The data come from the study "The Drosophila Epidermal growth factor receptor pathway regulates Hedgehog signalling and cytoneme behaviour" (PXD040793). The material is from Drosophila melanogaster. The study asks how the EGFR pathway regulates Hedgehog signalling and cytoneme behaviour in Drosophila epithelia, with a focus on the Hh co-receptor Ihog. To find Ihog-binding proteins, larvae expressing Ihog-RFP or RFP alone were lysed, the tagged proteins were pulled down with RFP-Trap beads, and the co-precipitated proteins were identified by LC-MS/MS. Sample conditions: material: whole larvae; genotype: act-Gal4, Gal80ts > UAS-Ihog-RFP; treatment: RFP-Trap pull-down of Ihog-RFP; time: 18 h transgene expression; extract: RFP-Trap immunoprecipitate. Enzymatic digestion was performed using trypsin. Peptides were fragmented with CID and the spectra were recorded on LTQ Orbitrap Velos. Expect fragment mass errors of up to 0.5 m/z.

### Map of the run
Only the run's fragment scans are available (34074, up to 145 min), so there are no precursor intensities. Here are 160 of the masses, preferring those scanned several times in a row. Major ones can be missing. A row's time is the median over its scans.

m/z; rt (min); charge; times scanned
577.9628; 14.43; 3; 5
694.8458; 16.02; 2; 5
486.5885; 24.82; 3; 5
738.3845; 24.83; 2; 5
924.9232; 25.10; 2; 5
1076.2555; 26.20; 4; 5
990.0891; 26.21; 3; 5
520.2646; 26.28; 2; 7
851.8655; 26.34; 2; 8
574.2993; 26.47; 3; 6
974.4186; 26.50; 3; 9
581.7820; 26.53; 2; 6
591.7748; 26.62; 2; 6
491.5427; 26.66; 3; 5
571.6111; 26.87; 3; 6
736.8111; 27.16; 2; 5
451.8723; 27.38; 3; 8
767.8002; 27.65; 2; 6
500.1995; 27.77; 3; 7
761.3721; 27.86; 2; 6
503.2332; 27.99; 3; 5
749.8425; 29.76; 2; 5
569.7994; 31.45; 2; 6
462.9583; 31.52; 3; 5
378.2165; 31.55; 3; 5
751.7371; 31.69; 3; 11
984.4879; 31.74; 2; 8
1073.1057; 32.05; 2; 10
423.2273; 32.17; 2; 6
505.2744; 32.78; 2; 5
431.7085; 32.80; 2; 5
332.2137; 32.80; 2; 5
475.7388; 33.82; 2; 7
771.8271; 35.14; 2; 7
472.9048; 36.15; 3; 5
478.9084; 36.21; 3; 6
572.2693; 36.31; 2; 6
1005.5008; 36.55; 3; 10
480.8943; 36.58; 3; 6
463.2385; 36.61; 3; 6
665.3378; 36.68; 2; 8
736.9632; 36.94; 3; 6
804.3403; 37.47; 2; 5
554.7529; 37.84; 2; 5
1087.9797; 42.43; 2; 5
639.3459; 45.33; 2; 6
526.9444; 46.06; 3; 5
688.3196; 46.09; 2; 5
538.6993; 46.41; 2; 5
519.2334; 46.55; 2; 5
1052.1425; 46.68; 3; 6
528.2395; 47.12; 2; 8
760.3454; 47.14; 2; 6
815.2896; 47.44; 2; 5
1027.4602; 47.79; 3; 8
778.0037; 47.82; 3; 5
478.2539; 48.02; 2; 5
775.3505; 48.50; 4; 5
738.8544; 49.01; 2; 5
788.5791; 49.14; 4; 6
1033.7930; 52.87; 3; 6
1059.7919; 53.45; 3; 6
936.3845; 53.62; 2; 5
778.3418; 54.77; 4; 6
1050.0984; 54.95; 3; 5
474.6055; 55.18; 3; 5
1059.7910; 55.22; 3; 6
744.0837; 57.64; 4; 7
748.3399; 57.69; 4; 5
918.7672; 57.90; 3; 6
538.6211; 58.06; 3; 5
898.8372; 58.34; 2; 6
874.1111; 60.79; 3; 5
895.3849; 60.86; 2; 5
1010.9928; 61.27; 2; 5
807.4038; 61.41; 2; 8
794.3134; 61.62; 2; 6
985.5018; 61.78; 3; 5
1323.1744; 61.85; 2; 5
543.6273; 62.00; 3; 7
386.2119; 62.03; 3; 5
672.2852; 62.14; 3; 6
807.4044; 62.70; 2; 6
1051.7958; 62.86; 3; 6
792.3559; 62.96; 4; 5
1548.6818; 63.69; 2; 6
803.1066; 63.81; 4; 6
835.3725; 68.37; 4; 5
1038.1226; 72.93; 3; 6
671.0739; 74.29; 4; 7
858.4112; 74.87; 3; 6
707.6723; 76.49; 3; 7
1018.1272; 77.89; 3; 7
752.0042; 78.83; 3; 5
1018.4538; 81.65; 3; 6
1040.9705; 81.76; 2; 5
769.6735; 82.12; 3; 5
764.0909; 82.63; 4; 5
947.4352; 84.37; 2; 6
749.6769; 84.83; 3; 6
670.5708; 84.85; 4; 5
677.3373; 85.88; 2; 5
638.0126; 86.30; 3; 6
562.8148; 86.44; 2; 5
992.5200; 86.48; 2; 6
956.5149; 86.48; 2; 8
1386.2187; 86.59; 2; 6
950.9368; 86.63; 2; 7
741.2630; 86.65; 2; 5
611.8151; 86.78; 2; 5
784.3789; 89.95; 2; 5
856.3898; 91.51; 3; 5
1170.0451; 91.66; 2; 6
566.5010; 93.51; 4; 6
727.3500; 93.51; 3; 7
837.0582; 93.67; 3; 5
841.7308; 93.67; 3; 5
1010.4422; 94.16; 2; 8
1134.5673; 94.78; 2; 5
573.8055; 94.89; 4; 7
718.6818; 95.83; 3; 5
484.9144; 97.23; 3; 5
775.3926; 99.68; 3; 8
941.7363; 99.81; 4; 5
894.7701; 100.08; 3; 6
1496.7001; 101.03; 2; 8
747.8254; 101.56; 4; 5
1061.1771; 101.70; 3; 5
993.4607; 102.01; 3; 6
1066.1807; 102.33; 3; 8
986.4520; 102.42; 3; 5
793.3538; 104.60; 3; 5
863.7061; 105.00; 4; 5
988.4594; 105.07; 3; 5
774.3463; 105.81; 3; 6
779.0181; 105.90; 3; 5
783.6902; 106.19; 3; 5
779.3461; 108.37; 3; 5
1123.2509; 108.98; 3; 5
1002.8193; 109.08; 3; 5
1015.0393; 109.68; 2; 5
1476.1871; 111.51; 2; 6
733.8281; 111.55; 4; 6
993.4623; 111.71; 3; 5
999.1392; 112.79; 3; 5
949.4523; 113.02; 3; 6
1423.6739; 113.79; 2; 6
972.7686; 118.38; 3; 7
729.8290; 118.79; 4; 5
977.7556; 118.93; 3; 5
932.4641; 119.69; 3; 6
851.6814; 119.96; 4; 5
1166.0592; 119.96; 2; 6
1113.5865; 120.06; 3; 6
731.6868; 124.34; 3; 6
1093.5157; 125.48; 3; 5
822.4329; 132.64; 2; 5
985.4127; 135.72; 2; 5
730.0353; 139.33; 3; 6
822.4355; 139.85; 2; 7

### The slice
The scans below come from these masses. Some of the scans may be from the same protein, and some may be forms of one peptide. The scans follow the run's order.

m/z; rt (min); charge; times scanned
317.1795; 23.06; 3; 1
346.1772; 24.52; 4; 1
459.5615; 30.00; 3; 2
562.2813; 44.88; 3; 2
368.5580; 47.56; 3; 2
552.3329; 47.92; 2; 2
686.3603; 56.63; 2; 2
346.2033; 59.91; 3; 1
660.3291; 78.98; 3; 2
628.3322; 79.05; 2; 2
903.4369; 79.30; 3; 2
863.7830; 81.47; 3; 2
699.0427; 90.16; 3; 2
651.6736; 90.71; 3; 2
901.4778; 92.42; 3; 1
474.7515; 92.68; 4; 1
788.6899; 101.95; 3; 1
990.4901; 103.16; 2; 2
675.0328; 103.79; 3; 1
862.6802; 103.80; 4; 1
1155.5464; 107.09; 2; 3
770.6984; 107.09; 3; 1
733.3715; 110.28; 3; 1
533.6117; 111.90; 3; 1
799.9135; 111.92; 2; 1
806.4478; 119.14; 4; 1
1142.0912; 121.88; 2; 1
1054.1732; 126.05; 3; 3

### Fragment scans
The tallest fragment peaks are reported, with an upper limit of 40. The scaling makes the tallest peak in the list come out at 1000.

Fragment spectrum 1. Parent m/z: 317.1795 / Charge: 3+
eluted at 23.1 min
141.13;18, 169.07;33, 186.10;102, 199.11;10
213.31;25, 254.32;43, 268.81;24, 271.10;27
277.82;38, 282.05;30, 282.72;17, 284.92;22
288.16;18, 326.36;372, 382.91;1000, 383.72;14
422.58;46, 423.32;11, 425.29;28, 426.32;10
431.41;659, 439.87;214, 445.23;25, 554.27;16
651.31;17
Ion assignments: 288.16: y2 +IR | 425.29: y3 +H | 213.31: y3^2 | 554.27: y4 +E | 277.82: y4^2 | 651.31: y5 +P | 326.36: y5^2 | 382.91: y6^2 +L | 439.87: y7^2 +N | 186.10: b2 +AN | 268.81: y4-H2O^2 | 169.07: b2-NH3 | 282.05: b3-NH3 | 254.32: b5-H2O^2 | 426.32: y3 M+1
Best candidate: ANLPEHIR 99%
From: dihydrolipoyllysine-residue acetyltransferase (Dlat, Q9VM14)

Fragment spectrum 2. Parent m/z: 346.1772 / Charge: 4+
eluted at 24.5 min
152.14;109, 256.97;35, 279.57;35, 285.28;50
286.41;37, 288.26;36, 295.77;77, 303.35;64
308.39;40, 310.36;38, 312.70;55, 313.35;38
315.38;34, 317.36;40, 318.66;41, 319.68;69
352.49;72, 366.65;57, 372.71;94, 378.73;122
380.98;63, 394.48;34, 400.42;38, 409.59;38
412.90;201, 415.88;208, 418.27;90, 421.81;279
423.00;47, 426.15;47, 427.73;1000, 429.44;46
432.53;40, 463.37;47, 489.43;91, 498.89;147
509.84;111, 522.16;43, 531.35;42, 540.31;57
Ion assignments: 303.35: y2 +RK | 152.14: y2^2 | 418.27: y3 +D | 489.43: y4 +A | 498.89: y9^2 | 378.73: y10^3 +H | 427.73: y11^3 +F | 412.90: y7^2 or b11^3
Best candidate: TFHATFSTADRK 99%
From: Probable enoyl-CoA hydratase, mitochondrial (Echs1, Q7JR58)

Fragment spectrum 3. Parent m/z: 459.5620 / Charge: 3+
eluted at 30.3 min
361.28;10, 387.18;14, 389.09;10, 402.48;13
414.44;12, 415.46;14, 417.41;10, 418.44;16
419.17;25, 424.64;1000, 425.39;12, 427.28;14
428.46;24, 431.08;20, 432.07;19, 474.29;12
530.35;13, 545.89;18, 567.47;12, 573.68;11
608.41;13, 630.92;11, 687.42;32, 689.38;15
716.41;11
Ion assignments: no ion series assigned
Best candidate: no peptide assigned

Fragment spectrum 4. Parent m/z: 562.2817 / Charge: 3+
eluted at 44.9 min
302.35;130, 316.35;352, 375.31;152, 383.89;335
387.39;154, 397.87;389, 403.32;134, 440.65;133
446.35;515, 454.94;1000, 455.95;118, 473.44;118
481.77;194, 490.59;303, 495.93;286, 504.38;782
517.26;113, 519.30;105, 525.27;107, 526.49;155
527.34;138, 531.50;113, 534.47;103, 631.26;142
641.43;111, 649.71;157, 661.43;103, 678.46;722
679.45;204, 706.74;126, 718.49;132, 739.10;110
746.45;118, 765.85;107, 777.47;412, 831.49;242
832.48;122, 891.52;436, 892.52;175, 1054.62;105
Ion assignments: 387.39: y3 +LVR | 678.46: y5 +QY | 777.47: y6 +V | 891.52: y7 +N | 446.35: y7^2 | 1054.62: y8 +Y | 739.10: y12^2 | 403.32: b4 | 517.26: b5 +N | 631.26: b6 +N | 316.35: b6^2 | 397.87: b7^2 +Y | 454.94: b8^2 +N | 504.38: b9^2 +V | 649.71: b11^2 +QY | 706.74: b12^2 +L | 661.43: y5-NH3 | 679.45: y5 M+1 | 892.52: y7 M+1
Best candidate: HAGHNNYNVQYLVR 99%
From: Filamin-A (cher, Q9VEN1)

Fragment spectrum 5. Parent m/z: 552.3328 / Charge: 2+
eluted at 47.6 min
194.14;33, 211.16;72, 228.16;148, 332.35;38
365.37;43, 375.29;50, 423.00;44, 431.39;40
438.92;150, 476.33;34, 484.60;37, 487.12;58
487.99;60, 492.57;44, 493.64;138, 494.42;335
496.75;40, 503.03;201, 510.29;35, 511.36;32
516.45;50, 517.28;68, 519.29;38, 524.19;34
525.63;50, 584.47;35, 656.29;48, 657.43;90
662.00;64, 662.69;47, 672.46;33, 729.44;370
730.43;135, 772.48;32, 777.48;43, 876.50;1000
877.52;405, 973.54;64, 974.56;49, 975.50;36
Ion assignments: 332.35: y3 +GKK | 431.39: y4 +V | 672.46: y6 +LQ | 729.44: y7 +G | 365.37: y7^2 | 876.50: y8 +F | 438.92: y8^2 | 503.03: y9^2 +Q | 228.16: b2 +VQ | 375.29: b3 +F | 772.48: b7 | 211.16: b2-NH3 | 656.29: b6-NH3 | 517.28: a5 | 730.43: y7 M+1 | 877.52: y8 M+1
Best candidate: VQFGLQVGKK 99%
From: Pyruvate kinase (Pyk, O62619)

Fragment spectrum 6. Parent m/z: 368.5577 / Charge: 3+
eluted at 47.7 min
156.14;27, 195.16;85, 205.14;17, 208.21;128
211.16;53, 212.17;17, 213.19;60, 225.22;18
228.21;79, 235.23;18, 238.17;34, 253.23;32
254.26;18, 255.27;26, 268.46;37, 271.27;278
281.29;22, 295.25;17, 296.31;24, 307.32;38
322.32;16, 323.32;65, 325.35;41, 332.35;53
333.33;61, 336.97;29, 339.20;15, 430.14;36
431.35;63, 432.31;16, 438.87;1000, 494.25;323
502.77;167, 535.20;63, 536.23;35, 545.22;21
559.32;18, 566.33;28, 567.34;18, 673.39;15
The same neutral mass as scan 5, in a different charge state and at about the same time. The peaks in common include scan 5's b2, y3, y4, y8^2 and y9^2.
Ion assignments: 332.35: y3 +GKK | 431.35: y4 +V | 336.97: y6^2 +LQ | 438.87: y8^2 +FG | 502.77: y9^2 +Q | 228.21: b2 +VQ | 545.22: b5 +FGL | 673.39: b6 +Q | 271.27: y5-H2O^2 | 211.16: b2-NH3
Best candidate: VQFGLQVGKK 99%
From: Pyruvate kinase (Pyk, O62619)

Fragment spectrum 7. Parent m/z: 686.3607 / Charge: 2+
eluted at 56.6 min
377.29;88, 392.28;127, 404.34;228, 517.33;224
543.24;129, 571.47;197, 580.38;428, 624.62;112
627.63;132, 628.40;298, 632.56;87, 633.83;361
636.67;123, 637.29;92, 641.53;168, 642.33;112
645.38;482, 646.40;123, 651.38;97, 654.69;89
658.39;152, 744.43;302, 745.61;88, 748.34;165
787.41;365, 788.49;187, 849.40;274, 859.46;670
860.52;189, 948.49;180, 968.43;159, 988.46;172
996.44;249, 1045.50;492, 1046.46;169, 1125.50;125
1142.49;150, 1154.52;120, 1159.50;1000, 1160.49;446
Ion assignments: 404.34: y4 | 517.33: y5 +L | 645.38: y6 +Q | 744.43: y7 +V | 859.46: y8 +D | 988.46: y9 +E | 1045.50: y10 +G | 1159.50: y11 +N | 580.38: y11^2 | 968.43: b9 | 1154.52: b11 +GE | 1142.49: y11-NH3 | 571.47: y11-H2O^2 | 646.40: y6 M+1 | 745.61: y7 M+1 | 860.52: y8 M+1 | 1046.46: y10 M+1 | 1160.49: y11 M+1
Best candidate: VINGEDVQLGEAK 99%
From: FI21824p1 (CG17475-RA, S5MFU4)

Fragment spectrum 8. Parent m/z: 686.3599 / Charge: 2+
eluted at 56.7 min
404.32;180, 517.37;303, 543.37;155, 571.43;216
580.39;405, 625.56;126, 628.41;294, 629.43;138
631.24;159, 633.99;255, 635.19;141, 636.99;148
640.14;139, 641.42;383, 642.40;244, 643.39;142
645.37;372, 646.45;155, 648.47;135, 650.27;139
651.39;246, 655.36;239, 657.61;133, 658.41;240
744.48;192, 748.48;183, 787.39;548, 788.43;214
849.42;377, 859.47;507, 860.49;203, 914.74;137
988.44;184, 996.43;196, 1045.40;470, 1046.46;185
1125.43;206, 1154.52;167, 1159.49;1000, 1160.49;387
Same precursor as scan 7 and at about the same time. Shared peaks include that scan's y5, y6, y7, y8, y9, y10, y11 and y11^2.
Ion assignments: 404.32: y4 | 517.37: y5 +L | 645.37: y6 +Q | 744.48: y7 +V | 859.47: y8 +D | 988.44: y9 +E | 1045.40: y10 +G | 1159.49: y11 +N | 580.39: y11^2 | 636.99: y12^2 +I | 1154.52: b11 | 628.41: b6 or y6-NH3 | 646.45: y6 M+1 | 860.49: y8 M+1 | 1046.46: y10 M+1 | 1160.49: y11 M+1
Best candidate: VINGEDVQLGEAK 99%
From: FI21824p1 (CG17475-RA, S5MFU4)

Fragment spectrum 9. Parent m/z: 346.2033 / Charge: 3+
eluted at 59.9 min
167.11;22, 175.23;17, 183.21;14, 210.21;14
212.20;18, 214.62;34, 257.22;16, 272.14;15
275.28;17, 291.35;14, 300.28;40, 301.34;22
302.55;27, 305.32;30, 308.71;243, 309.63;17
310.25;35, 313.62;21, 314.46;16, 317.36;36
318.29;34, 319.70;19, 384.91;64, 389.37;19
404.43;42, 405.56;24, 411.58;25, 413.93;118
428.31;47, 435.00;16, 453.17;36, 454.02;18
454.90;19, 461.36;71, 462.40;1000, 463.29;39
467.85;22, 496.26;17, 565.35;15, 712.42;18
Ion assignments: 428.31: y4 | 214.62: y4^2 | 413.93: y7^2 +NFH | 462.40: y8^2 +P | 308.71: y8^3 | 305.32: b5^2
Best candidate: LPNFHPALK 99%
From: RH49330p (Sccpdh2, Q9VG81)

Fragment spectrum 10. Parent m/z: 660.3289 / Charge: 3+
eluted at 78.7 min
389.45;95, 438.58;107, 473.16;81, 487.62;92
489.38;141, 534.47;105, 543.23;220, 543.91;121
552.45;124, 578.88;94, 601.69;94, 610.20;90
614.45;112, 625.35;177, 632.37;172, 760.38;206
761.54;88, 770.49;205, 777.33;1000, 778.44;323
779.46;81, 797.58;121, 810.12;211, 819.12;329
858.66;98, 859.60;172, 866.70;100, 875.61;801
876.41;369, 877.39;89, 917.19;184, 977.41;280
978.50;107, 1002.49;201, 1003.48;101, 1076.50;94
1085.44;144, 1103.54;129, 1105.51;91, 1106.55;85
Ion assignments: 777.33: y6 | 876.41: y7 +V | 977.41: y8 +T | 1076.50: y9 +V | 770.49: y12^2 +HYY | 819.12: y13^2 +P | 875.61: y14^2 +L | 1002.49: b8 | 1103.54: b9 +T | 552.45: b9^2 | 601.69: b10^2 +V | 859.60: b14^2 | 917.19: b15^2 +D | 543.23: b9-H2O^2 | 489.38: y8^2 or y4 | 810.12: b13^2 or y13-H2O^2 | 778.44: y6 M+1 | 877.39: y7 M+1 | 978.50: y8 M+1 | 1003.48: b8 M+1
Best candidate: TQLPHYYVTVQC[+57.0215]QVDK 99%
From: dihydrolipoyllysine-residue acetyltransferase (Dlat, Q9VM14)

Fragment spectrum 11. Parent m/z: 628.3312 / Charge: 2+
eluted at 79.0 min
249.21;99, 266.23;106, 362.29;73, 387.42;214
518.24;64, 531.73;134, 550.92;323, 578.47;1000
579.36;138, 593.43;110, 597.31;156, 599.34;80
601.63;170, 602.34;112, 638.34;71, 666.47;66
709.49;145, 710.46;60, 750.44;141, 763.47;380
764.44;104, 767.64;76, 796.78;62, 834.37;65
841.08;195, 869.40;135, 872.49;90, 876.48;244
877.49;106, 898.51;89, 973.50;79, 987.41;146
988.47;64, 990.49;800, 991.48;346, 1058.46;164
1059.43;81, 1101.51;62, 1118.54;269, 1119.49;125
Ion assignments: 387.42: y3 +LVR | 763.47: y6 +FND | 876.48: y7 +L | 990.49: y8 +N | 1118.54: y9 +Q | 266.23: b2 +HQ | 869.40: b7 | 599.34: y5-NH3 | 973.50: y8-NH3 | 1101.51: y9-NH3 | 550.92: y9-H2O^2 | 249.21: b2-NH3 | 362.29: b3-H2O | 764.44: y6 M+1 | 877.49: y7 M+1 | 991.48: y8 M+1 | 1119.49: y9 M+1
Best candidate: HQNLFNDLVR 99%
From: Pyruvate kinase (Pyk, O62619)

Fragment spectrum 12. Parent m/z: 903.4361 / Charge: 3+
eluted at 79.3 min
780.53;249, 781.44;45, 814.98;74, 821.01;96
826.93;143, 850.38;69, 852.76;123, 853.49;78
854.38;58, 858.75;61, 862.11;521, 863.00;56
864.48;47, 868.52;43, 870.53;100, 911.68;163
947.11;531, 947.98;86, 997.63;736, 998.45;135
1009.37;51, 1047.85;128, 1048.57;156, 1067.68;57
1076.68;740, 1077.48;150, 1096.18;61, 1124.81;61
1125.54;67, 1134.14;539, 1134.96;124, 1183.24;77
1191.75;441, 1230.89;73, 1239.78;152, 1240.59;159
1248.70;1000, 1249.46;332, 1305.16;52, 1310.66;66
Ion assignments: no ion series assigned
Best candidate: no reliable match

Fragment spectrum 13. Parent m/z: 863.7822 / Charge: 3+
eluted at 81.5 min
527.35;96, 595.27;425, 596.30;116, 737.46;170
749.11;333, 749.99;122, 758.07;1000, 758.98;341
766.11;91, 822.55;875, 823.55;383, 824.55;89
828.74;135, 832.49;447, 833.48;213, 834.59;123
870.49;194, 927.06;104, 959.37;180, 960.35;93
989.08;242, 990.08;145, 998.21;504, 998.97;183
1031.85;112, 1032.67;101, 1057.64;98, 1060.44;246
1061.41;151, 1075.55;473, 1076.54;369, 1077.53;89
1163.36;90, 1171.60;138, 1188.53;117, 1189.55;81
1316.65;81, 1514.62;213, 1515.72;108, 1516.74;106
Ion assignments: 595.27: y5 | 959.37: y8 +NSY | 1060.44: y9 +T | 1188.53: y10 +Q | 1316.65: y11 +Q | 1514.62: y13 +PT | 758.07: y13^2 | 870.49: y15^2 +PQ | 927.06: y16^2 +I | 1031.85: y18^2 +PL | 527.35: b4 | 737.46: b6 +PL | 1075.55: b9 +IPQ | 998.21: b17^2 | 1171.60: b20^2 +PSY | 832.49: b7-H2O | 1057.64: b9-H2O | 989.08: b17-H2O^2 | 960.35: y8 M+1 | 1061.41: y9 M+1 | 1076.54: b9 M+1 | 1189.55: y10 M+1 | 1515.72: y13 M+1
Best candidate: EIQRPLIPQPTQQTNSYPSYTK 99%
From: LP21121p (dmCG15098, Q4QQB9)

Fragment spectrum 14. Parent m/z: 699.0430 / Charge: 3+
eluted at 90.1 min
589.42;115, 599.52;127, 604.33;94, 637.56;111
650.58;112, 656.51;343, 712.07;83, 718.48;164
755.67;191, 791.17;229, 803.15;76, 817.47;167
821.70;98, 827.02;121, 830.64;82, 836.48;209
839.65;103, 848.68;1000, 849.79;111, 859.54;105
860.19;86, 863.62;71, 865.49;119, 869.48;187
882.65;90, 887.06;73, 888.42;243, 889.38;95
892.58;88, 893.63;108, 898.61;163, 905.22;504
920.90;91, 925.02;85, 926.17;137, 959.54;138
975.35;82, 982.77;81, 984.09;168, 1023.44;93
Ion assignments: 589.42: y6 | 718.48: y7 +E | 817.47: y8 +V | 888.42: y9 +A | 959.54: y10 +A | 712.07: y15^2 | 755.67: y16^2 +S | 791.17: y17^2 +A | 848.68: y18^2 +D | 905.22: y19^2 +I | 984.09: y21^2 +GT | 656.51: y21^3 | 1023.44: b12 | 604.33: b14^2 +IA | 863.62: b10-H2O | 889.38: y9 M+1
Best candidate: GAGTIDASHAAAIAAVEAATKAK 99%
From: Pyruvate kinase (Pyk, O62619)

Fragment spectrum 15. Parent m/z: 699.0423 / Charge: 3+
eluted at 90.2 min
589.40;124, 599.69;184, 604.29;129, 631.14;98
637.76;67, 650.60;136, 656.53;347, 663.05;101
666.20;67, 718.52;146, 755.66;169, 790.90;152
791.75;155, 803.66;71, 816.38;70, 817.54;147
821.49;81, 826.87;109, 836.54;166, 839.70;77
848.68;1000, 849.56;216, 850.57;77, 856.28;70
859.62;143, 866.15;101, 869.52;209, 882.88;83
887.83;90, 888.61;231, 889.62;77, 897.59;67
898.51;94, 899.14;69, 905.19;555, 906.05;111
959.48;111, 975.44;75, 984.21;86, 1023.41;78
The same precursor as scan 14 and at about the same time. The peaks in common include scan 14's y9, y10, y16^2, y17^2, y18^2, y19^2, y21^2 and y21^3.
Ion assignments: 589.40: y6 | 718.52: y7 +E | 817.54: y8 +V | 888.61: y9 +A | 959.48: y10 +A | 755.66: y16^2 | 790.90: y17^2 +A | 848.68: y18^2 +D | 905.19: y19^2 +I | 984.21: y21^2 +GT | 656.53: y21^3 | 1023.41: b12 | 604.29: b14^2 +IA | 839.70: y18-H2O^2 | 889.62: y9 M+1
Best candidate: GAGTIDASHAAAIAAVEAATKAK 99%
From: Pyruvate kinase (Pyk, O62619)

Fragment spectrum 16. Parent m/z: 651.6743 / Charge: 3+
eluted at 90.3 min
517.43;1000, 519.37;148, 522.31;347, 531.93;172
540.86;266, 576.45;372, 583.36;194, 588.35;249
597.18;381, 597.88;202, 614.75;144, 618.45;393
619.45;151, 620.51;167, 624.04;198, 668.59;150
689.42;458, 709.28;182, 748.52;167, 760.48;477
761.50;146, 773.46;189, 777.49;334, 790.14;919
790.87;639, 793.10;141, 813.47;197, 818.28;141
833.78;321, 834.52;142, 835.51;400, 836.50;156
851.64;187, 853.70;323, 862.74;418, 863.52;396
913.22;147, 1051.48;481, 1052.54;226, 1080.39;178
Ion assignments: 519.37: y5 | 618.45: y6 +V | 689.42: y7 +A | 760.48: y8 +A | 777.49: y16^2 | 833.78: y17^2 +I | 913.22: y19^2 +GT | 1080.39: b12 | 540.86: b12^2 | 597.18: b13^2 +I | 668.59: b15^2 +AA | 818.28: b18^2 +VEA | 853.70: b19^2 +A | 531.93: b12-H2O^2 | 588.35: b13-H2O^2 | 624.04: b14-H2O^2 | 773.46: b17-H2O^2 | 619.45: y6 M+1 | 761.50: y8 M+1
Best candidate: GAGTIDASH[+57.0215]AAAIAAVEAATK 35%; or GAGTID[+57.0215]ASHAAAIAAVEAATK 35%; or anything else 30%
The doubt is over which residue is modified.
From: Pyruvate kinase (Pyk, O62619), if the peptide is right

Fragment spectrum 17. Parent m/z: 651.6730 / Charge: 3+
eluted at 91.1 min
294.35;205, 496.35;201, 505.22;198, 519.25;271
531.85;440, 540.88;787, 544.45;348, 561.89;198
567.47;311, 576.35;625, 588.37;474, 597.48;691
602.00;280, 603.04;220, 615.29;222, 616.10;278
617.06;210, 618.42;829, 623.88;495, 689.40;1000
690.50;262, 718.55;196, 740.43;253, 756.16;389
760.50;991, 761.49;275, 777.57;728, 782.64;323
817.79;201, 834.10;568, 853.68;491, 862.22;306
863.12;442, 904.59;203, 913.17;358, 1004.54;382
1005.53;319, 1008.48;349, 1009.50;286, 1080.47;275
Ion assignments: 519.25: y5 | 618.42: y6 +V | 689.40: y7 +A | 760.50: y8 +A | 777.57: y16^2 | 834.10: y17^2 +I | 913.17: y19^2 +GT | 505.22: b11^2 | 1080.47: b12 +A | 540.88: b12^2 | 597.48: b13^2 +I | 782.64: b17^2 | 817.79: b18^2 +A | 853.68: b19^2 +A | 496.35: b11-H2O^2 | 690.50: y7 M+1 | 761.49: y8 M+1
Best candidate: GAGTIDASH[+57.0215]AAAIAAVEAATK 40%; or GAGTID[+57.0215]ASHAAAIAAVEAATK 35%; or anything else 25%
The doubt is over which residue is modified.
From: Pyruvate kinase (Pyk, O62619), if the peptide is right

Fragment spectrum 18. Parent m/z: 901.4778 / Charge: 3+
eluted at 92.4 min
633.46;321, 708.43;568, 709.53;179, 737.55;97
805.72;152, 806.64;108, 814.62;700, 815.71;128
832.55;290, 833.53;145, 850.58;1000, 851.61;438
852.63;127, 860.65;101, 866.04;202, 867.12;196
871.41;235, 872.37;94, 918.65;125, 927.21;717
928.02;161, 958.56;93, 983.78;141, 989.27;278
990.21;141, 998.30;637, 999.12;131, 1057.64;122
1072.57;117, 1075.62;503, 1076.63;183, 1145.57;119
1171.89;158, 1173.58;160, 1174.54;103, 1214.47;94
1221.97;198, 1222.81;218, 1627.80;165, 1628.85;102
Relative to scan 13, the neutral mass is about 113.09 Da heavier. Shared peaks include that scan's b6, b9, b17^2 and b20^2. Moved by the same mass, divided by the ion's charge: scan 13's y5 to 708.43 (y6 here), y8 to 1072.57 (y9 here), y9 to 1173.58 (y10 here), y13 to 1627.80 (y14 here), y13^2 to 814.62 (y14^2 here).
Ion assignments: 708.43: y6 | 871.41: y7 +Y | 958.56: y8 +S | 1072.57: y9 +N | 1173.58: y10 +T | 1627.80: y14 | 814.62: y14^2 | 927.21: y16^2 +PQ | 983.78: y17^2 +I | 737.55: b6 | 850.58: b7 +I | 1075.62: b9 +PQ | 998.30: b17^2 | 1171.89: b20^2 +PSY | 832.55: b7-H2O | 1057.64: b9-H2O | 709.53: y6 M+1 | 851.61: b7 M+1 | 872.37: y7 M+1 | 1076.63: b9 M+1 | 1174.54: y10 M+1 | 1628.85: y14 M+1
Best candidate: EIQRPLIPQPTQQTNSYPSYTKI 90%
From: LP21121p (dmCG15098, Q4QQB9)

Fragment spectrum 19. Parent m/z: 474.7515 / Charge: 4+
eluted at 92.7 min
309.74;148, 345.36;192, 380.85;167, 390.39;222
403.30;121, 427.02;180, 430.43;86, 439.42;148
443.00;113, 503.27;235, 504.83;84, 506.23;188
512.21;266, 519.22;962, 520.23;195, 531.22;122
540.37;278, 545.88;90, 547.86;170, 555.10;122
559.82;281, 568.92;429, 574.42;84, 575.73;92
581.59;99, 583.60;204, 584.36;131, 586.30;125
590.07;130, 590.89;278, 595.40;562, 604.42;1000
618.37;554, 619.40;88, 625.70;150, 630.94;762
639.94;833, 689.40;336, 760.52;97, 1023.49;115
Compared with scan 15, this peptide measures about 199.13 Da lighter. Shared peaks include that scan's b12 and b14^2. Moved by the same mass: that scan's y6 to 390.39 (y4 here), y7 to 519.22 (y5 here), y8 to 618.37 (y6 here), y9 to 689.40 (y7 here), y10 to 760.52 (y8 here).
Ion assignments: 390.39: y4 | 519.22: y5 +E | 618.37: y6 +V | 309.74: y6^2 | 689.40: y7 +A | 345.36: y7^2 | 760.52: y8 +A | 380.85: y8^2 | 586.30: b7 | 1023.49: b12 | 512.21: b12^2 | 568.92: b13^2 +I | 604.42: b14^2 +A | 639.94: b15^2 +A | 503.27: b12-H2O^2 | 559.82: b13-H2O^2 | 595.40: b14-H2O^2 | 630.94: b15-H2O^2 | 520.23: y5 M+1 | 619.40: y6 M+1
Best candidate: GAGTIDASHAAAIAAVEAATK 90%
From: Pyruvate kinase (Pyk, O62619)

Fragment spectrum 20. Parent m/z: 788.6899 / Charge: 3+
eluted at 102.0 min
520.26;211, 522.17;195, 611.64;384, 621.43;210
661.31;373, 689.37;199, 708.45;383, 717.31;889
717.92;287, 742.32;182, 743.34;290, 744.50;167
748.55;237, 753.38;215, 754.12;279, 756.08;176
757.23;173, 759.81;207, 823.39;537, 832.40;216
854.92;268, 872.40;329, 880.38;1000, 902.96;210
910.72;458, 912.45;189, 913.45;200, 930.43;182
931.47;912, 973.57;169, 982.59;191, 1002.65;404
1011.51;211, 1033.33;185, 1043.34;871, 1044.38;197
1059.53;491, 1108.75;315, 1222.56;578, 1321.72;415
Ion assignments: 520.26: y4 | 621.43: y5 +T | 708.45: y6 +S | 823.39: y7 +D | 880.38: y8 +G | 1043.34: y9 +Y | 717.31: y13^2 | 930.43: y17^2 | 1108.75: y20^2 +EEV | 832.40: b7 | 931.47: b8 +V | 1059.53: b10 +AG | 1222.56: b11 +Y | 611.64: b11^2 | 1321.72: b12 +V | 661.31: b12^2 | 872.40: b16^2 | 913.45: b8-H2O | 743.34: b6-H2O or b13^2 | 1002.65: b9 or b18^2 | 1044.38: y9 M+1
Best candidate: FEEVQQAVAGYVYGDSTC[+57.0215]GQR 99%
From: propanoyl-CoA C-acyltransferase (Dmel\CG17597, Q9VJ44)

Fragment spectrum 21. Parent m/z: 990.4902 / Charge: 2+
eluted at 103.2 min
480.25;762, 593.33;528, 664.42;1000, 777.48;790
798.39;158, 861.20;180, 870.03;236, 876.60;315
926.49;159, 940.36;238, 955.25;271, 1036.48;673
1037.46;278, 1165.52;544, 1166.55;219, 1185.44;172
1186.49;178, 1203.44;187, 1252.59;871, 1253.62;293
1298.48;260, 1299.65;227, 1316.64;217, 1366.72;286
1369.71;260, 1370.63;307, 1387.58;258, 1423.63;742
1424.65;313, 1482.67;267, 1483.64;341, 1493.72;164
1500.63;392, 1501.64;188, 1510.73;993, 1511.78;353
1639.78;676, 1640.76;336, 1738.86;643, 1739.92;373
Ion assignments: 480.25: y4 | 593.33: y5 +L | 664.42: y6 +A | 777.48: y7 +L | 876.60: y8 +V | 1036.48: y9 +C[+57.0215] | 1165.52: y10 +E | 1252.59: y11 +S | 1366.72: y12 +N | 1423.63: y13 +G | 1510.73: y14 +S | 1639.78: y15 +E | 1738.86: y16 +V | 870.03: y16^2 | 1203.44: b11 | 1316.64: b12 +L | 1387.58: b13 +A | 1500.63: b14 +L | 1493.72: y14-NH3 | 861.20: y16-H2O^2 | 798.39: b8-NH3 | 1185.44: b11-H2O | 1186.49: b11-NH3 | 1298.48: b12-H2O | 1369.71: b13-H2O | 1370.63: b13-NH3 | 1482.67: b14-H2O | 926.49: y17^2 or b9-H2O | 1037.46: y9 M+1 | 1166.55: y10 M+1 | 1253.62: y11 M+1 | 1299.65: b12-H2O M+1 | 1424.65: y13 M+1 | 1501.64: b14 M+1 | 1511.78: y14 M+1 | 1640.76: y15 M+1 | 1739.92: y16 M+1
Best candidate: QIVESGNSEC[+57.0215]VLALGFEK 99%
From: propanoyl-CoA C-acyltransferase (Dmel\CG17597, Q9VJ44)

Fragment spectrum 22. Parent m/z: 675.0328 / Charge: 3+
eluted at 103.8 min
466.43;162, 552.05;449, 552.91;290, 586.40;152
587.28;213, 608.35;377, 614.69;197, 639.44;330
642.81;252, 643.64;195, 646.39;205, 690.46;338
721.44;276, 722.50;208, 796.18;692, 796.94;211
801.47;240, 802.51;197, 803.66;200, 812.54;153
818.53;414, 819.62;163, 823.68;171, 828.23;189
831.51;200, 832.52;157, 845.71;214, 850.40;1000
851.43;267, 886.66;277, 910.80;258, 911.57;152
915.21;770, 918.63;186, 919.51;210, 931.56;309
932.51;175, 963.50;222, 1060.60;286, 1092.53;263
Ion assignments: 587.28: y10^2 or b10^2 | 850.40: y7 or b7 | 963.50: y8 or b8 | 1060.60: y9 or b9
Best candidate: IHLDQDKIPLAMIQTMR 45%; or anything else 55%
From: Probable phosphorylase b kinase regulatory subunit alpha (CG7766, Q9W391), if the peptide is right

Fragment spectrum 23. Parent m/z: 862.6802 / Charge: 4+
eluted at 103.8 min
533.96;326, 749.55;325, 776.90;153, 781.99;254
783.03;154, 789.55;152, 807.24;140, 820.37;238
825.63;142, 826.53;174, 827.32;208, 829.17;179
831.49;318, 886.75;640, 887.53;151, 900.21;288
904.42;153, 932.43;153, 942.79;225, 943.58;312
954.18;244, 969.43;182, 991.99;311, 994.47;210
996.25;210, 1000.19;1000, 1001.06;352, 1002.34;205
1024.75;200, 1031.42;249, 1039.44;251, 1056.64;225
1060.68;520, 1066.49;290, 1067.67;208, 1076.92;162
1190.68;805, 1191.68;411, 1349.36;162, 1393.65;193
Ion assignments: 749.55: y6 | 969.43: y8 +GY | 533.96: y9^2 +P | 1393.65: y12 +PTE | 886.75: y15^2 +SYK | 1000.19: y17^2 +NI | 1056.64: y18^2 +L | 1002.34: y26^3 | 1190.68: b21^2 | 826.53: b22^3 +P | 1349.36: b24^2 +GY | 991.99: b26^3 +YI | 954.18: b17-H2O^2 or b25^3 | 1066.49: y9 or b19-H2O^2
Best candidate: AEIQC[+57.0215]TDKDDGTLNISYKPTEPGYYIVNLK with an M+2 precursor 90%
From: Filamin-A (cher, Q9VEN1)

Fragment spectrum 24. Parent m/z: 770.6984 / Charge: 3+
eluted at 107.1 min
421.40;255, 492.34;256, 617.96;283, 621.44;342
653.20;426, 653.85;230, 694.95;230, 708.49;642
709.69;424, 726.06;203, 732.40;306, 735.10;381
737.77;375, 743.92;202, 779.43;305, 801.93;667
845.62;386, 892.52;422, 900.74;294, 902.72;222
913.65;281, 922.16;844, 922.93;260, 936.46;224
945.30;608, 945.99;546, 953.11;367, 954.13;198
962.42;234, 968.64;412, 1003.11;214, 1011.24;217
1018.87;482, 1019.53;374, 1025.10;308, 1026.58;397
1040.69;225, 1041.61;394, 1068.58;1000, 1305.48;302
Ion assignments: 421.40: y3 +FVR | 492.34: y4 +A | 621.44: y5 +E | 708.49: y6 +S | 779.43: y7 +A | 892.52: y8 +L | 732.40: y15^2 | 962.42: b8 | 617.96: b12^2 | 1305.48: b13 +A | 653.20: b13^2 | 801.93: b16^2 +ILA | 845.62: b17^2 +S | 1018.87: b20^2 +EAF | 1068.58: b21^2 +V | 936.46: b19-H2O^2
Best candidate: LQC[+57.0215]C[+57.0215]PTSDGSGAAILASEAFVR 90%
From: propanoyl-CoA C-acyltransferase (Dmel\CG17597, Q9VJ44)

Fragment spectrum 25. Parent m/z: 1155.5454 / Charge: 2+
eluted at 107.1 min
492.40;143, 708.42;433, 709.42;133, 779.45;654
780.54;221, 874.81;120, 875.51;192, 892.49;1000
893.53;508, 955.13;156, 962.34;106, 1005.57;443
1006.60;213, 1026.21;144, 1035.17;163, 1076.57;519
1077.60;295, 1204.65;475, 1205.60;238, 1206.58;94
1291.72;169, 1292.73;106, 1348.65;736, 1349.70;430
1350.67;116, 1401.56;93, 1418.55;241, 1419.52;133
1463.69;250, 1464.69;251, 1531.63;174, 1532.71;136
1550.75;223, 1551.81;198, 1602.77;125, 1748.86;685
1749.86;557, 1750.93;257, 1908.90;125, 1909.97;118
Same neutral mass as scan 24, in a different charge state and at about the same time. Recurring here: that scan's b8, y4, y6, y7 and y8.
Ion assignments: 492.40: y4 | 708.42: y6 +SE | 779.45: y7 +A | 892.49: y8 +L | 1005.57: y9 +I | 1076.57: y10 +A | 1204.65: y12 +GA | 1291.72: y13 +S | 1348.65: y14 +G | 1463.69: y15 +D | 1550.75: y16 +S | 1748.86: y18 +PT | 874.81: y18^2 | 1908.90: y19 +C[+57.0215] | 955.13: y19^2 | 1035.17: y20^2 +C[+57.0215] | 962.34: b8 | 1418.55: b14 | 1531.63: b15 +L | 1602.77: b16 +A | 1401.56: b14-NH3 | 709.42: y6 M+1 | 780.54: y7 M+1 | 893.53: y8 M+1 | 1006.60: y9 M+1 | 1077.60: y10 M+1 | 1205.60: y12 M+1 | 1292.73: y13 M+1 | 1349.70: y14 M+1 | 1419.52: b14 M+1 | 1464.69: y15 M+1 | 1551.81: y16 M+1 | 1749.86: y18 M+1 | 1909.97: y19 M+1
Best candidate: LQC[+57.0215]C[+57.0215]PTSDGSGAAILASEAFVR 99%
From: propanoyl-CoA C-acyltransferase (Dmel\CG17597, Q9VJ44)

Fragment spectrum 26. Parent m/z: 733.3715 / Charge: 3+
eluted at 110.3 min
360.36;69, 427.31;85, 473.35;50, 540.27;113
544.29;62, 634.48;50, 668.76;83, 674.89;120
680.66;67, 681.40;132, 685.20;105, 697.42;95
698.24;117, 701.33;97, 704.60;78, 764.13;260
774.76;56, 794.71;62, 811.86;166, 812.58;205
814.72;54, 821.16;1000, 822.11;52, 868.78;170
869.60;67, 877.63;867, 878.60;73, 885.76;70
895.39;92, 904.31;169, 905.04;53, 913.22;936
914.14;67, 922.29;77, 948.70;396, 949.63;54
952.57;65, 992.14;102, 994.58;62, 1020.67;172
Ion assignments: 360.36: y3 +ANR | 473.35: y4 +I | 544.29: y5 +A | 681.40: y6 +H | 952.57: y9 +SAI | 634.48: y11^2 +WE | 685.20: y12^2 +T | 764.13: y14^2 +TG | 821.16: y15^2 +N | 877.63: y16^2 +L | 913.22: y17^2 +A | 948.70: y18^2 +A | 992.14: y19^2 +S | 1020.67: y20^2 +G | 811.86: y15-H2O^2 | 427.31: b6-H2O | 540.27: b7-H2O
Best candidate: GTGSAALNTGTWESAIHAIANR 99%
From: RH49330p (Sccpdh2, Q9VG81)

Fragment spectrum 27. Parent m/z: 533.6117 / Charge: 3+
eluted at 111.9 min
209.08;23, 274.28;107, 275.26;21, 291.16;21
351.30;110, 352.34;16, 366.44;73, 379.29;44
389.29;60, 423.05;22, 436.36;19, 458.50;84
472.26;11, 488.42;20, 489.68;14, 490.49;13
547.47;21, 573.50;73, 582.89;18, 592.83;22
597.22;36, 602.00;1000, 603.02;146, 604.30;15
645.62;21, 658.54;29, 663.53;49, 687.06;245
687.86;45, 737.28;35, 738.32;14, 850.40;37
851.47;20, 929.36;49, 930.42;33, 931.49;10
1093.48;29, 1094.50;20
Ion assignments: 274.28: y2 +VR | 389.29: y3 +D | 366.44: y6^2 +KDV | 423.05: y7^2 +L | 573.50: y9^2 +DW | 602.00: y10^2 +G | 658.54: y11^2 +L | 687.06: y12^2 +G | 458.50: y12^3 | 663.53: b12^2 | 592.83: y10-H2O^2 | 209.08: b2-H2O | 379.29: b4-H2O | 850.40: b8-H2O | 547.47: b10-H2O^2 | 851.47: b8-H2O M+1
Best candidate: EPGLGDWLKDVDVR 99%
From: Pyruvate kinase (Pyk, O62619)

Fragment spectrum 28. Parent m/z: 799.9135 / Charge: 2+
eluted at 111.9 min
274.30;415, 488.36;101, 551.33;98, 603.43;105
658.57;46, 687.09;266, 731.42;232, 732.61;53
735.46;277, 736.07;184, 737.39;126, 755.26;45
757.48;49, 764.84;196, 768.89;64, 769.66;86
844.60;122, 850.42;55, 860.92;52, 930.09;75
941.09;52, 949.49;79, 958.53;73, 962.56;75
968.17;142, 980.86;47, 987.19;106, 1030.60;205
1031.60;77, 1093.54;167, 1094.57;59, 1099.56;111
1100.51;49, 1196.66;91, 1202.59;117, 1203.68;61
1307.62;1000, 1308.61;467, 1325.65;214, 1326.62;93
Same neutral mass as scan 27, in a different charge state and at about the same time. The peaks in common include that scan's y2, y11^2 and y12^2.
Ion assignments: 274.30: y2 +VR | 488.36: y4 +VD | 603.43: y5 +D | 731.42: y6 +K | 844.60: y7 +L | 1030.60: y8 +W | 1202.59: y10 +GD | 658.57: y11^2 +L | 687.09: y12^2 +G | 735.46: y13^2 +P | 755.26: b7 | 1325.65: b12 | 551.33: b6-H2O | 737.39: b7-H2O | 850.42: b8-H2O | 1093.54: b10-H2O | 1307.62: b12-H2O | 732.61: y6 M+1 | 1031.60: y8 M+1 | 1203.68: y10 M+1 | 1308.61: b12-H2O M+1 | 1326.62: b12 M+1
Best candidate: EPGLGDWLKDVDVR 99%
From: Pyruvate kinase (Pyk, O62619)

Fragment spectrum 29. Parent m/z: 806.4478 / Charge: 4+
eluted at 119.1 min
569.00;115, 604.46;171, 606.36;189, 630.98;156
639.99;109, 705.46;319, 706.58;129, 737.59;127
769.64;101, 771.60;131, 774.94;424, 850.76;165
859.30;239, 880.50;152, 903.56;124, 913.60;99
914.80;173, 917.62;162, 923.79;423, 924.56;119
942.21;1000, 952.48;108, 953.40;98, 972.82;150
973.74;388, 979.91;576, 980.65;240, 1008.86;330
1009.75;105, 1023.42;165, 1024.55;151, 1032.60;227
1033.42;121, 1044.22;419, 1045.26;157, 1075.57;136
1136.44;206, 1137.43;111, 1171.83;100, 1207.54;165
Relative to scan 19, this peptide measures about 1326.79 Da heavier. The peaks in common include that scan's b12, b13^2, b14^2 and b15^2. Shifted by that mass, divided by the ion's charge: that scan's y7^2 to 1008.86 (y21^2 here), y8^2 to 1044.22 (y22^2 here).
Ion assignments: 606.36: y6 | 705.46: y7 +V | 917.62: y9 +IV | 1075.57: y11 +SA | 737.59: y15^2 | 859.30: y18^2 +AAT | 923.79: y19^2 +E | 1008.86: y21^2 +AV | 1044.22: y22^2 +A | 1171.83: y25^2 +AAI | 903.56: y29^3 | 942.21: y30^3 +D | 979.91: y31^3 +I | 952.48: b11 | 1023.42: b12 +A | 569.00: b13^2 +I | 1207.54: b14 +A | 604.46: b14^2 | 639.99: b15^2 +A | 769.64: b26^3 | 1136.44: b13 or y24^2 | 706.58: y7 M+1
Best candidate: GAGTIDASHAAAIAAVEAATKAKASAIVVITTSGK 99%
From: Pyruvate kinase (Pyk, O62619)

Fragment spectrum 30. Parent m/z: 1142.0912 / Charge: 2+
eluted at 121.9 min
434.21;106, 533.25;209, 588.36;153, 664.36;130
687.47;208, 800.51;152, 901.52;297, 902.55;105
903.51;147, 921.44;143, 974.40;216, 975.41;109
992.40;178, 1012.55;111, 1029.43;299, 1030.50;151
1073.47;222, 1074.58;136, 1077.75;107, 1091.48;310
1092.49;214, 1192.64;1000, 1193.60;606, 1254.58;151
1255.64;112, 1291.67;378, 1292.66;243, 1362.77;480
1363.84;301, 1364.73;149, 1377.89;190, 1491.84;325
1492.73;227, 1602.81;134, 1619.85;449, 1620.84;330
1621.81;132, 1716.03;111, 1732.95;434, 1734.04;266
Ion assignments: 588.36: y5 | 687.47: y6 +V | 800.51: y7 +I | 901.52: y8 +T | 1029.43: y9 +Q | 1192.64: y10 +Y | 1291.67: y11 +V | 1362.77: y12 +A | 1491.84: y13 +E | 1619.85: y14 +Q | 1732.95: y15 +I | 1077.75: y19^2 | 664.36: b6 | 921.44: b8 +QE | 992.40: b9 +A | 1091.48: b10 +V | 1254.58: b11 +Y | 1012.55: y9-NH3 | 1602.81: y14-NH3 | 434.21: b4-H2O | 533.25: b5-H2O | 903.51: b8-H2O | 974.40: b9-H2O | 1073.47: b10-H2O | 902.55: y8 M+1 | 1030.50: y9 M+1 | 1092.49: b10 M+1 | 1193.60: y10 M+1 | 1255.64: b11 M+1 | 1292.66: y11 M+1 | 1363.84: y12 M+1 | 1492.73: y13 M+1 | 1620.84: y14 M+1 | 1734.04: y15 M+1
Best candidate: EHANVIQEAVYQTIVNDAIR 99%
From: Isocitrate dehydrogenase (NAD(+)) 3 non-catalytic subunit gamma, isoform A (Idh3g, Q8MT18)

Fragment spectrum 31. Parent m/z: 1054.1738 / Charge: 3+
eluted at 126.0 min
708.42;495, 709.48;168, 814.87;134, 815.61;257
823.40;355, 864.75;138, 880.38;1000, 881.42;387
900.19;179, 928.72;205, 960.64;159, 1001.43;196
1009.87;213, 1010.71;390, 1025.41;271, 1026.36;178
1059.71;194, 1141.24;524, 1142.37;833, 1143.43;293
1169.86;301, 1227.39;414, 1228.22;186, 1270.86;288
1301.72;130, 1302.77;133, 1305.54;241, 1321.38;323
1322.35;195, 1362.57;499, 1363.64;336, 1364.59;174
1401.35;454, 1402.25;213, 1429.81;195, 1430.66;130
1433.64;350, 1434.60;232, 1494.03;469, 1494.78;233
Compared with scan 20, the neutral mass is about 796.45 Da heavier. The peaks in common include that scan's y6, y7 and y8. Shifted by that mass, divided by the ion's charge: scan 20's b11^2 to 1009.87 (b19^2 here), b12^2 to 1059.71 (b20^2 here), b16^2 to 1270.86 (b24^2 here).
Ion assignments: 708.42: y6 | 823.40: y7 +D | 880.38: y8 +G | 1142.37: y10 +VY | 1305.54: y11 +Y | 1362.57: y12 +G | 1433.64: y13 +A | 1301.72: b12 | 814.87: b15^2 +QQA | 864.75: b16^2 +V | 900.19: b17^2 +A | 928.72: b18^2 +G | 1009.87: b19^2 +Y | 1059.71: b20^2 +V | 1141.24: b21^2 +Y | 1169.86: b22^2 +G | 1227.39: b23^2 +D | 1270.86: b24^2 +S | 1321.38: b25^2 +T | 1401.35: b26^2 +C[+57.0215] | 1494.03: b28^2 +GQ | 1025.41: y9-H2O | 1429.81: b13 or b27^2 | 709.48: y6 M+1 | 881.42: y8 M+1 | 1026.36: y9-H2O M+1 | 1143.43: y10 M+1 | 1363.64: y12 M+1 | 1434.60: y13 M+1
Best candidate: ALQDAGIKFEEVQQAVAGYVYGDSTC[+57.0215]GQR 99%
From: propanoyl-CoA C-acyltransferase (Dmel\CG17597, Q9VJ44)

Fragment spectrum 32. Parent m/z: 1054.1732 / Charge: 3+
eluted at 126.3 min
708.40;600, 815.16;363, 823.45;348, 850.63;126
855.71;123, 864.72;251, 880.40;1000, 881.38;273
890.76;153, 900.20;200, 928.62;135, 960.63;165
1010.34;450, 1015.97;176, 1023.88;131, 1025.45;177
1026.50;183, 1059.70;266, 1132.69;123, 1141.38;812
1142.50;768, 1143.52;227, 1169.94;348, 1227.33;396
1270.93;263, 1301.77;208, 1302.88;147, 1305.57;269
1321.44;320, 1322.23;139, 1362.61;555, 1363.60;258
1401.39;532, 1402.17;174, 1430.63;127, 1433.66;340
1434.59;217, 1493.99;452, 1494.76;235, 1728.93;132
Same precursor as scan 31 and at about the same time. Shared peaks include that scan's b28^2, y6, y7, y8, y10, y11, y12 and y13.
Ion assignments: 708.40: y6 | 823.45: y7 +D | 880.40: y8 +G | 1142.50: y10 +VY | 1305.57: y11 +Y | 1362.61: y12 +G | 1433.66: y13 +A | 1301.77: b12 | 815.16: b15^2 +QQA | 864.72: b16^2 +V | 900.20: b17^2 +A | 928.62: b18^2 +G | 1010.34: b19^2 +Y | 1059.70: b20^2 +V | 1141.38: b21^2 +Y | 1169.94: b22^2 +G | 1227.33: b23^2 +D | 1270.93: b24^2 +S | 1321.44: b25^2 +T | 1401.39: b26^2 +C[+57.0215] | 1493.99: b28^2 +GQ | 1025.45: y9-H2O | 1026.50: y9-NH3 | 855.71: b16-H2O^2 | 881.38: y8 M+1 | 1143.52: y10 M+1 | 1302.88: b12 M+1 | 1363.60: y12 M+1 | 1434.59: y13 M+1
Best candidate: ALQDAGIKFEEVQQAVAGYVYGDSTC[+57.0215]GQR 99%
From: propanoyl-CoA C-acyltransferase (Dmel\CG17597, Q9VJ44)

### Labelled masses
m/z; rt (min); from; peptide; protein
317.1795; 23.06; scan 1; ANLPEHIR; Dlat
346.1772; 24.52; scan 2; TFHATFSTADRK; Echs1
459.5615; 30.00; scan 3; unknown; -
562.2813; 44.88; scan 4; HAGHNNYNVQYLVR; cher
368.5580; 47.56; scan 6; VQFGLQVGKK; Pyk
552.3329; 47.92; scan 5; VQFGLQVGKK; Pyk
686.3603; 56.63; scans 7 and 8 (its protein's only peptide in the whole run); VINGEDVQLGEAK; FI21824p1 (S5MFU4) (rests on one peptide)
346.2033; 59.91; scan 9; LPNFHPALK; Sccpdh2
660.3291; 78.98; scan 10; TQLPHYYVTVQC[+57.0215]QVDK; Dlat
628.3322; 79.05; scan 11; HQNLFNDLVR; Pyk
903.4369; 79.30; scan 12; unknown; -
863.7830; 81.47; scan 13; EIQRPLIPQPTQQTNSYPSYTK; LP21121p (Q4QQB9)
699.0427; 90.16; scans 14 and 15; GAGTIDASHAAAIAAVEAATKAK; Pyk
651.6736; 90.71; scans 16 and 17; GAGTIDASH[+57.0215]AAAIAAVEAATK (only a guess); Pyk, if the peptide is right
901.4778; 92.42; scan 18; EIQRPLIPQPTQQTNSYPSYTKI; LP21121p (Q4QQB9)
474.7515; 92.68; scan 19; GAGTIDASHAAAIAAVEAATK; Pyk
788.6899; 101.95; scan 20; FEEVQQAVAGYVYGDSTC[+57.0215]GQR; propanoyl-CoA C-acyltransferase (Q9VJ44)
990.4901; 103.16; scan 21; QIVESGNSEC[+57.0215]VLALGFEK; propanoyl-CoA C-acyltransferase (Q9VJ44)
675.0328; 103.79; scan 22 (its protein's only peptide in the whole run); IHLDQDKIPLAMIQTMR (only a guess); CG7766, if the peptide is right (rests on one peptide)
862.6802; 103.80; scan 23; AEIQC[+57.0215]TDKDDGTLNISYKPTEPGYYIVNLK with an M+2 precursor; cher
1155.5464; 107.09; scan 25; LQC[+57.0215]C[+57.0215]PTSDGSGAAILASEAFVR; propanoyl-CoA C-acyltransferase (Q9VJ44)
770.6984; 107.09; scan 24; LQC[+57.0215]C[+57.0215]PTSDGSGAAILASEAFVR; propanoyl-CoA C-acyltransferase (Q9VJ44)
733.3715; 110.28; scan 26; GTGSAALNTGTWESAIHAIANR; Sccpdh2
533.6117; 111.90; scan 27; EPGLGDWLKDVDVR; Pyk
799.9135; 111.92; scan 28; EPGLGDWLKDVDVR; Pyk
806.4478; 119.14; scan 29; GAGTIDASHAAAIAAVEAATKAKASAIVVITTSGK; Pyk
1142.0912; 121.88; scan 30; EHANVIQEAVYQTIVNDAIR; Idh3g
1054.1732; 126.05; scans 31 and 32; ALQDAGIKFEEVQQAVAGYVYGDSTC[+57.0215]GQR; propanoyl-CoA C-acyltransferase (Q9VJ44)

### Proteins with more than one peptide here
- Scans 1 and 10: 2 peptides of dihydrolipoyllysine-residue acetyltransferase (Dlat, Q9VM14). These scans cover residues 75-82 and 304-319 of its 512 residues.
- Scans 4 and 23: 2 peptides of Filamin-A (cher, Q9VEN1). These scans cover residues 1654-1683 and 2172-2185 of its 2210 residues.
- Scans 5, 6, 11, 14, 15, 19, 27, 28 and 29: 6 peptides of Pyruvate kinase (Pyk, O62619). These scans cover residues 394-438 and 478-501 of its 533 residues. Scans 16 and 17 may belong here too.
- Scans 9 and 26: 2 peptides of RH49330p (Sccpdh2, Q9VG81). These scans cover residues 181-202 and 217-225 of its 431 residues.
- Scans 13 and 18: 2 peptides of LP21121p (dmCG15098, Q4QQB9). These scans cover residues 164-186 of its 186 residues.
- Scans 20, 21, 24, 25, 31 and 32: 4 peptides of propanoyl-CoA C-acyltransferase (Dmel\CG17597, Q9VJ44). These scans cover residues 38-66, 97-114 and 214-235 of its 407 residues.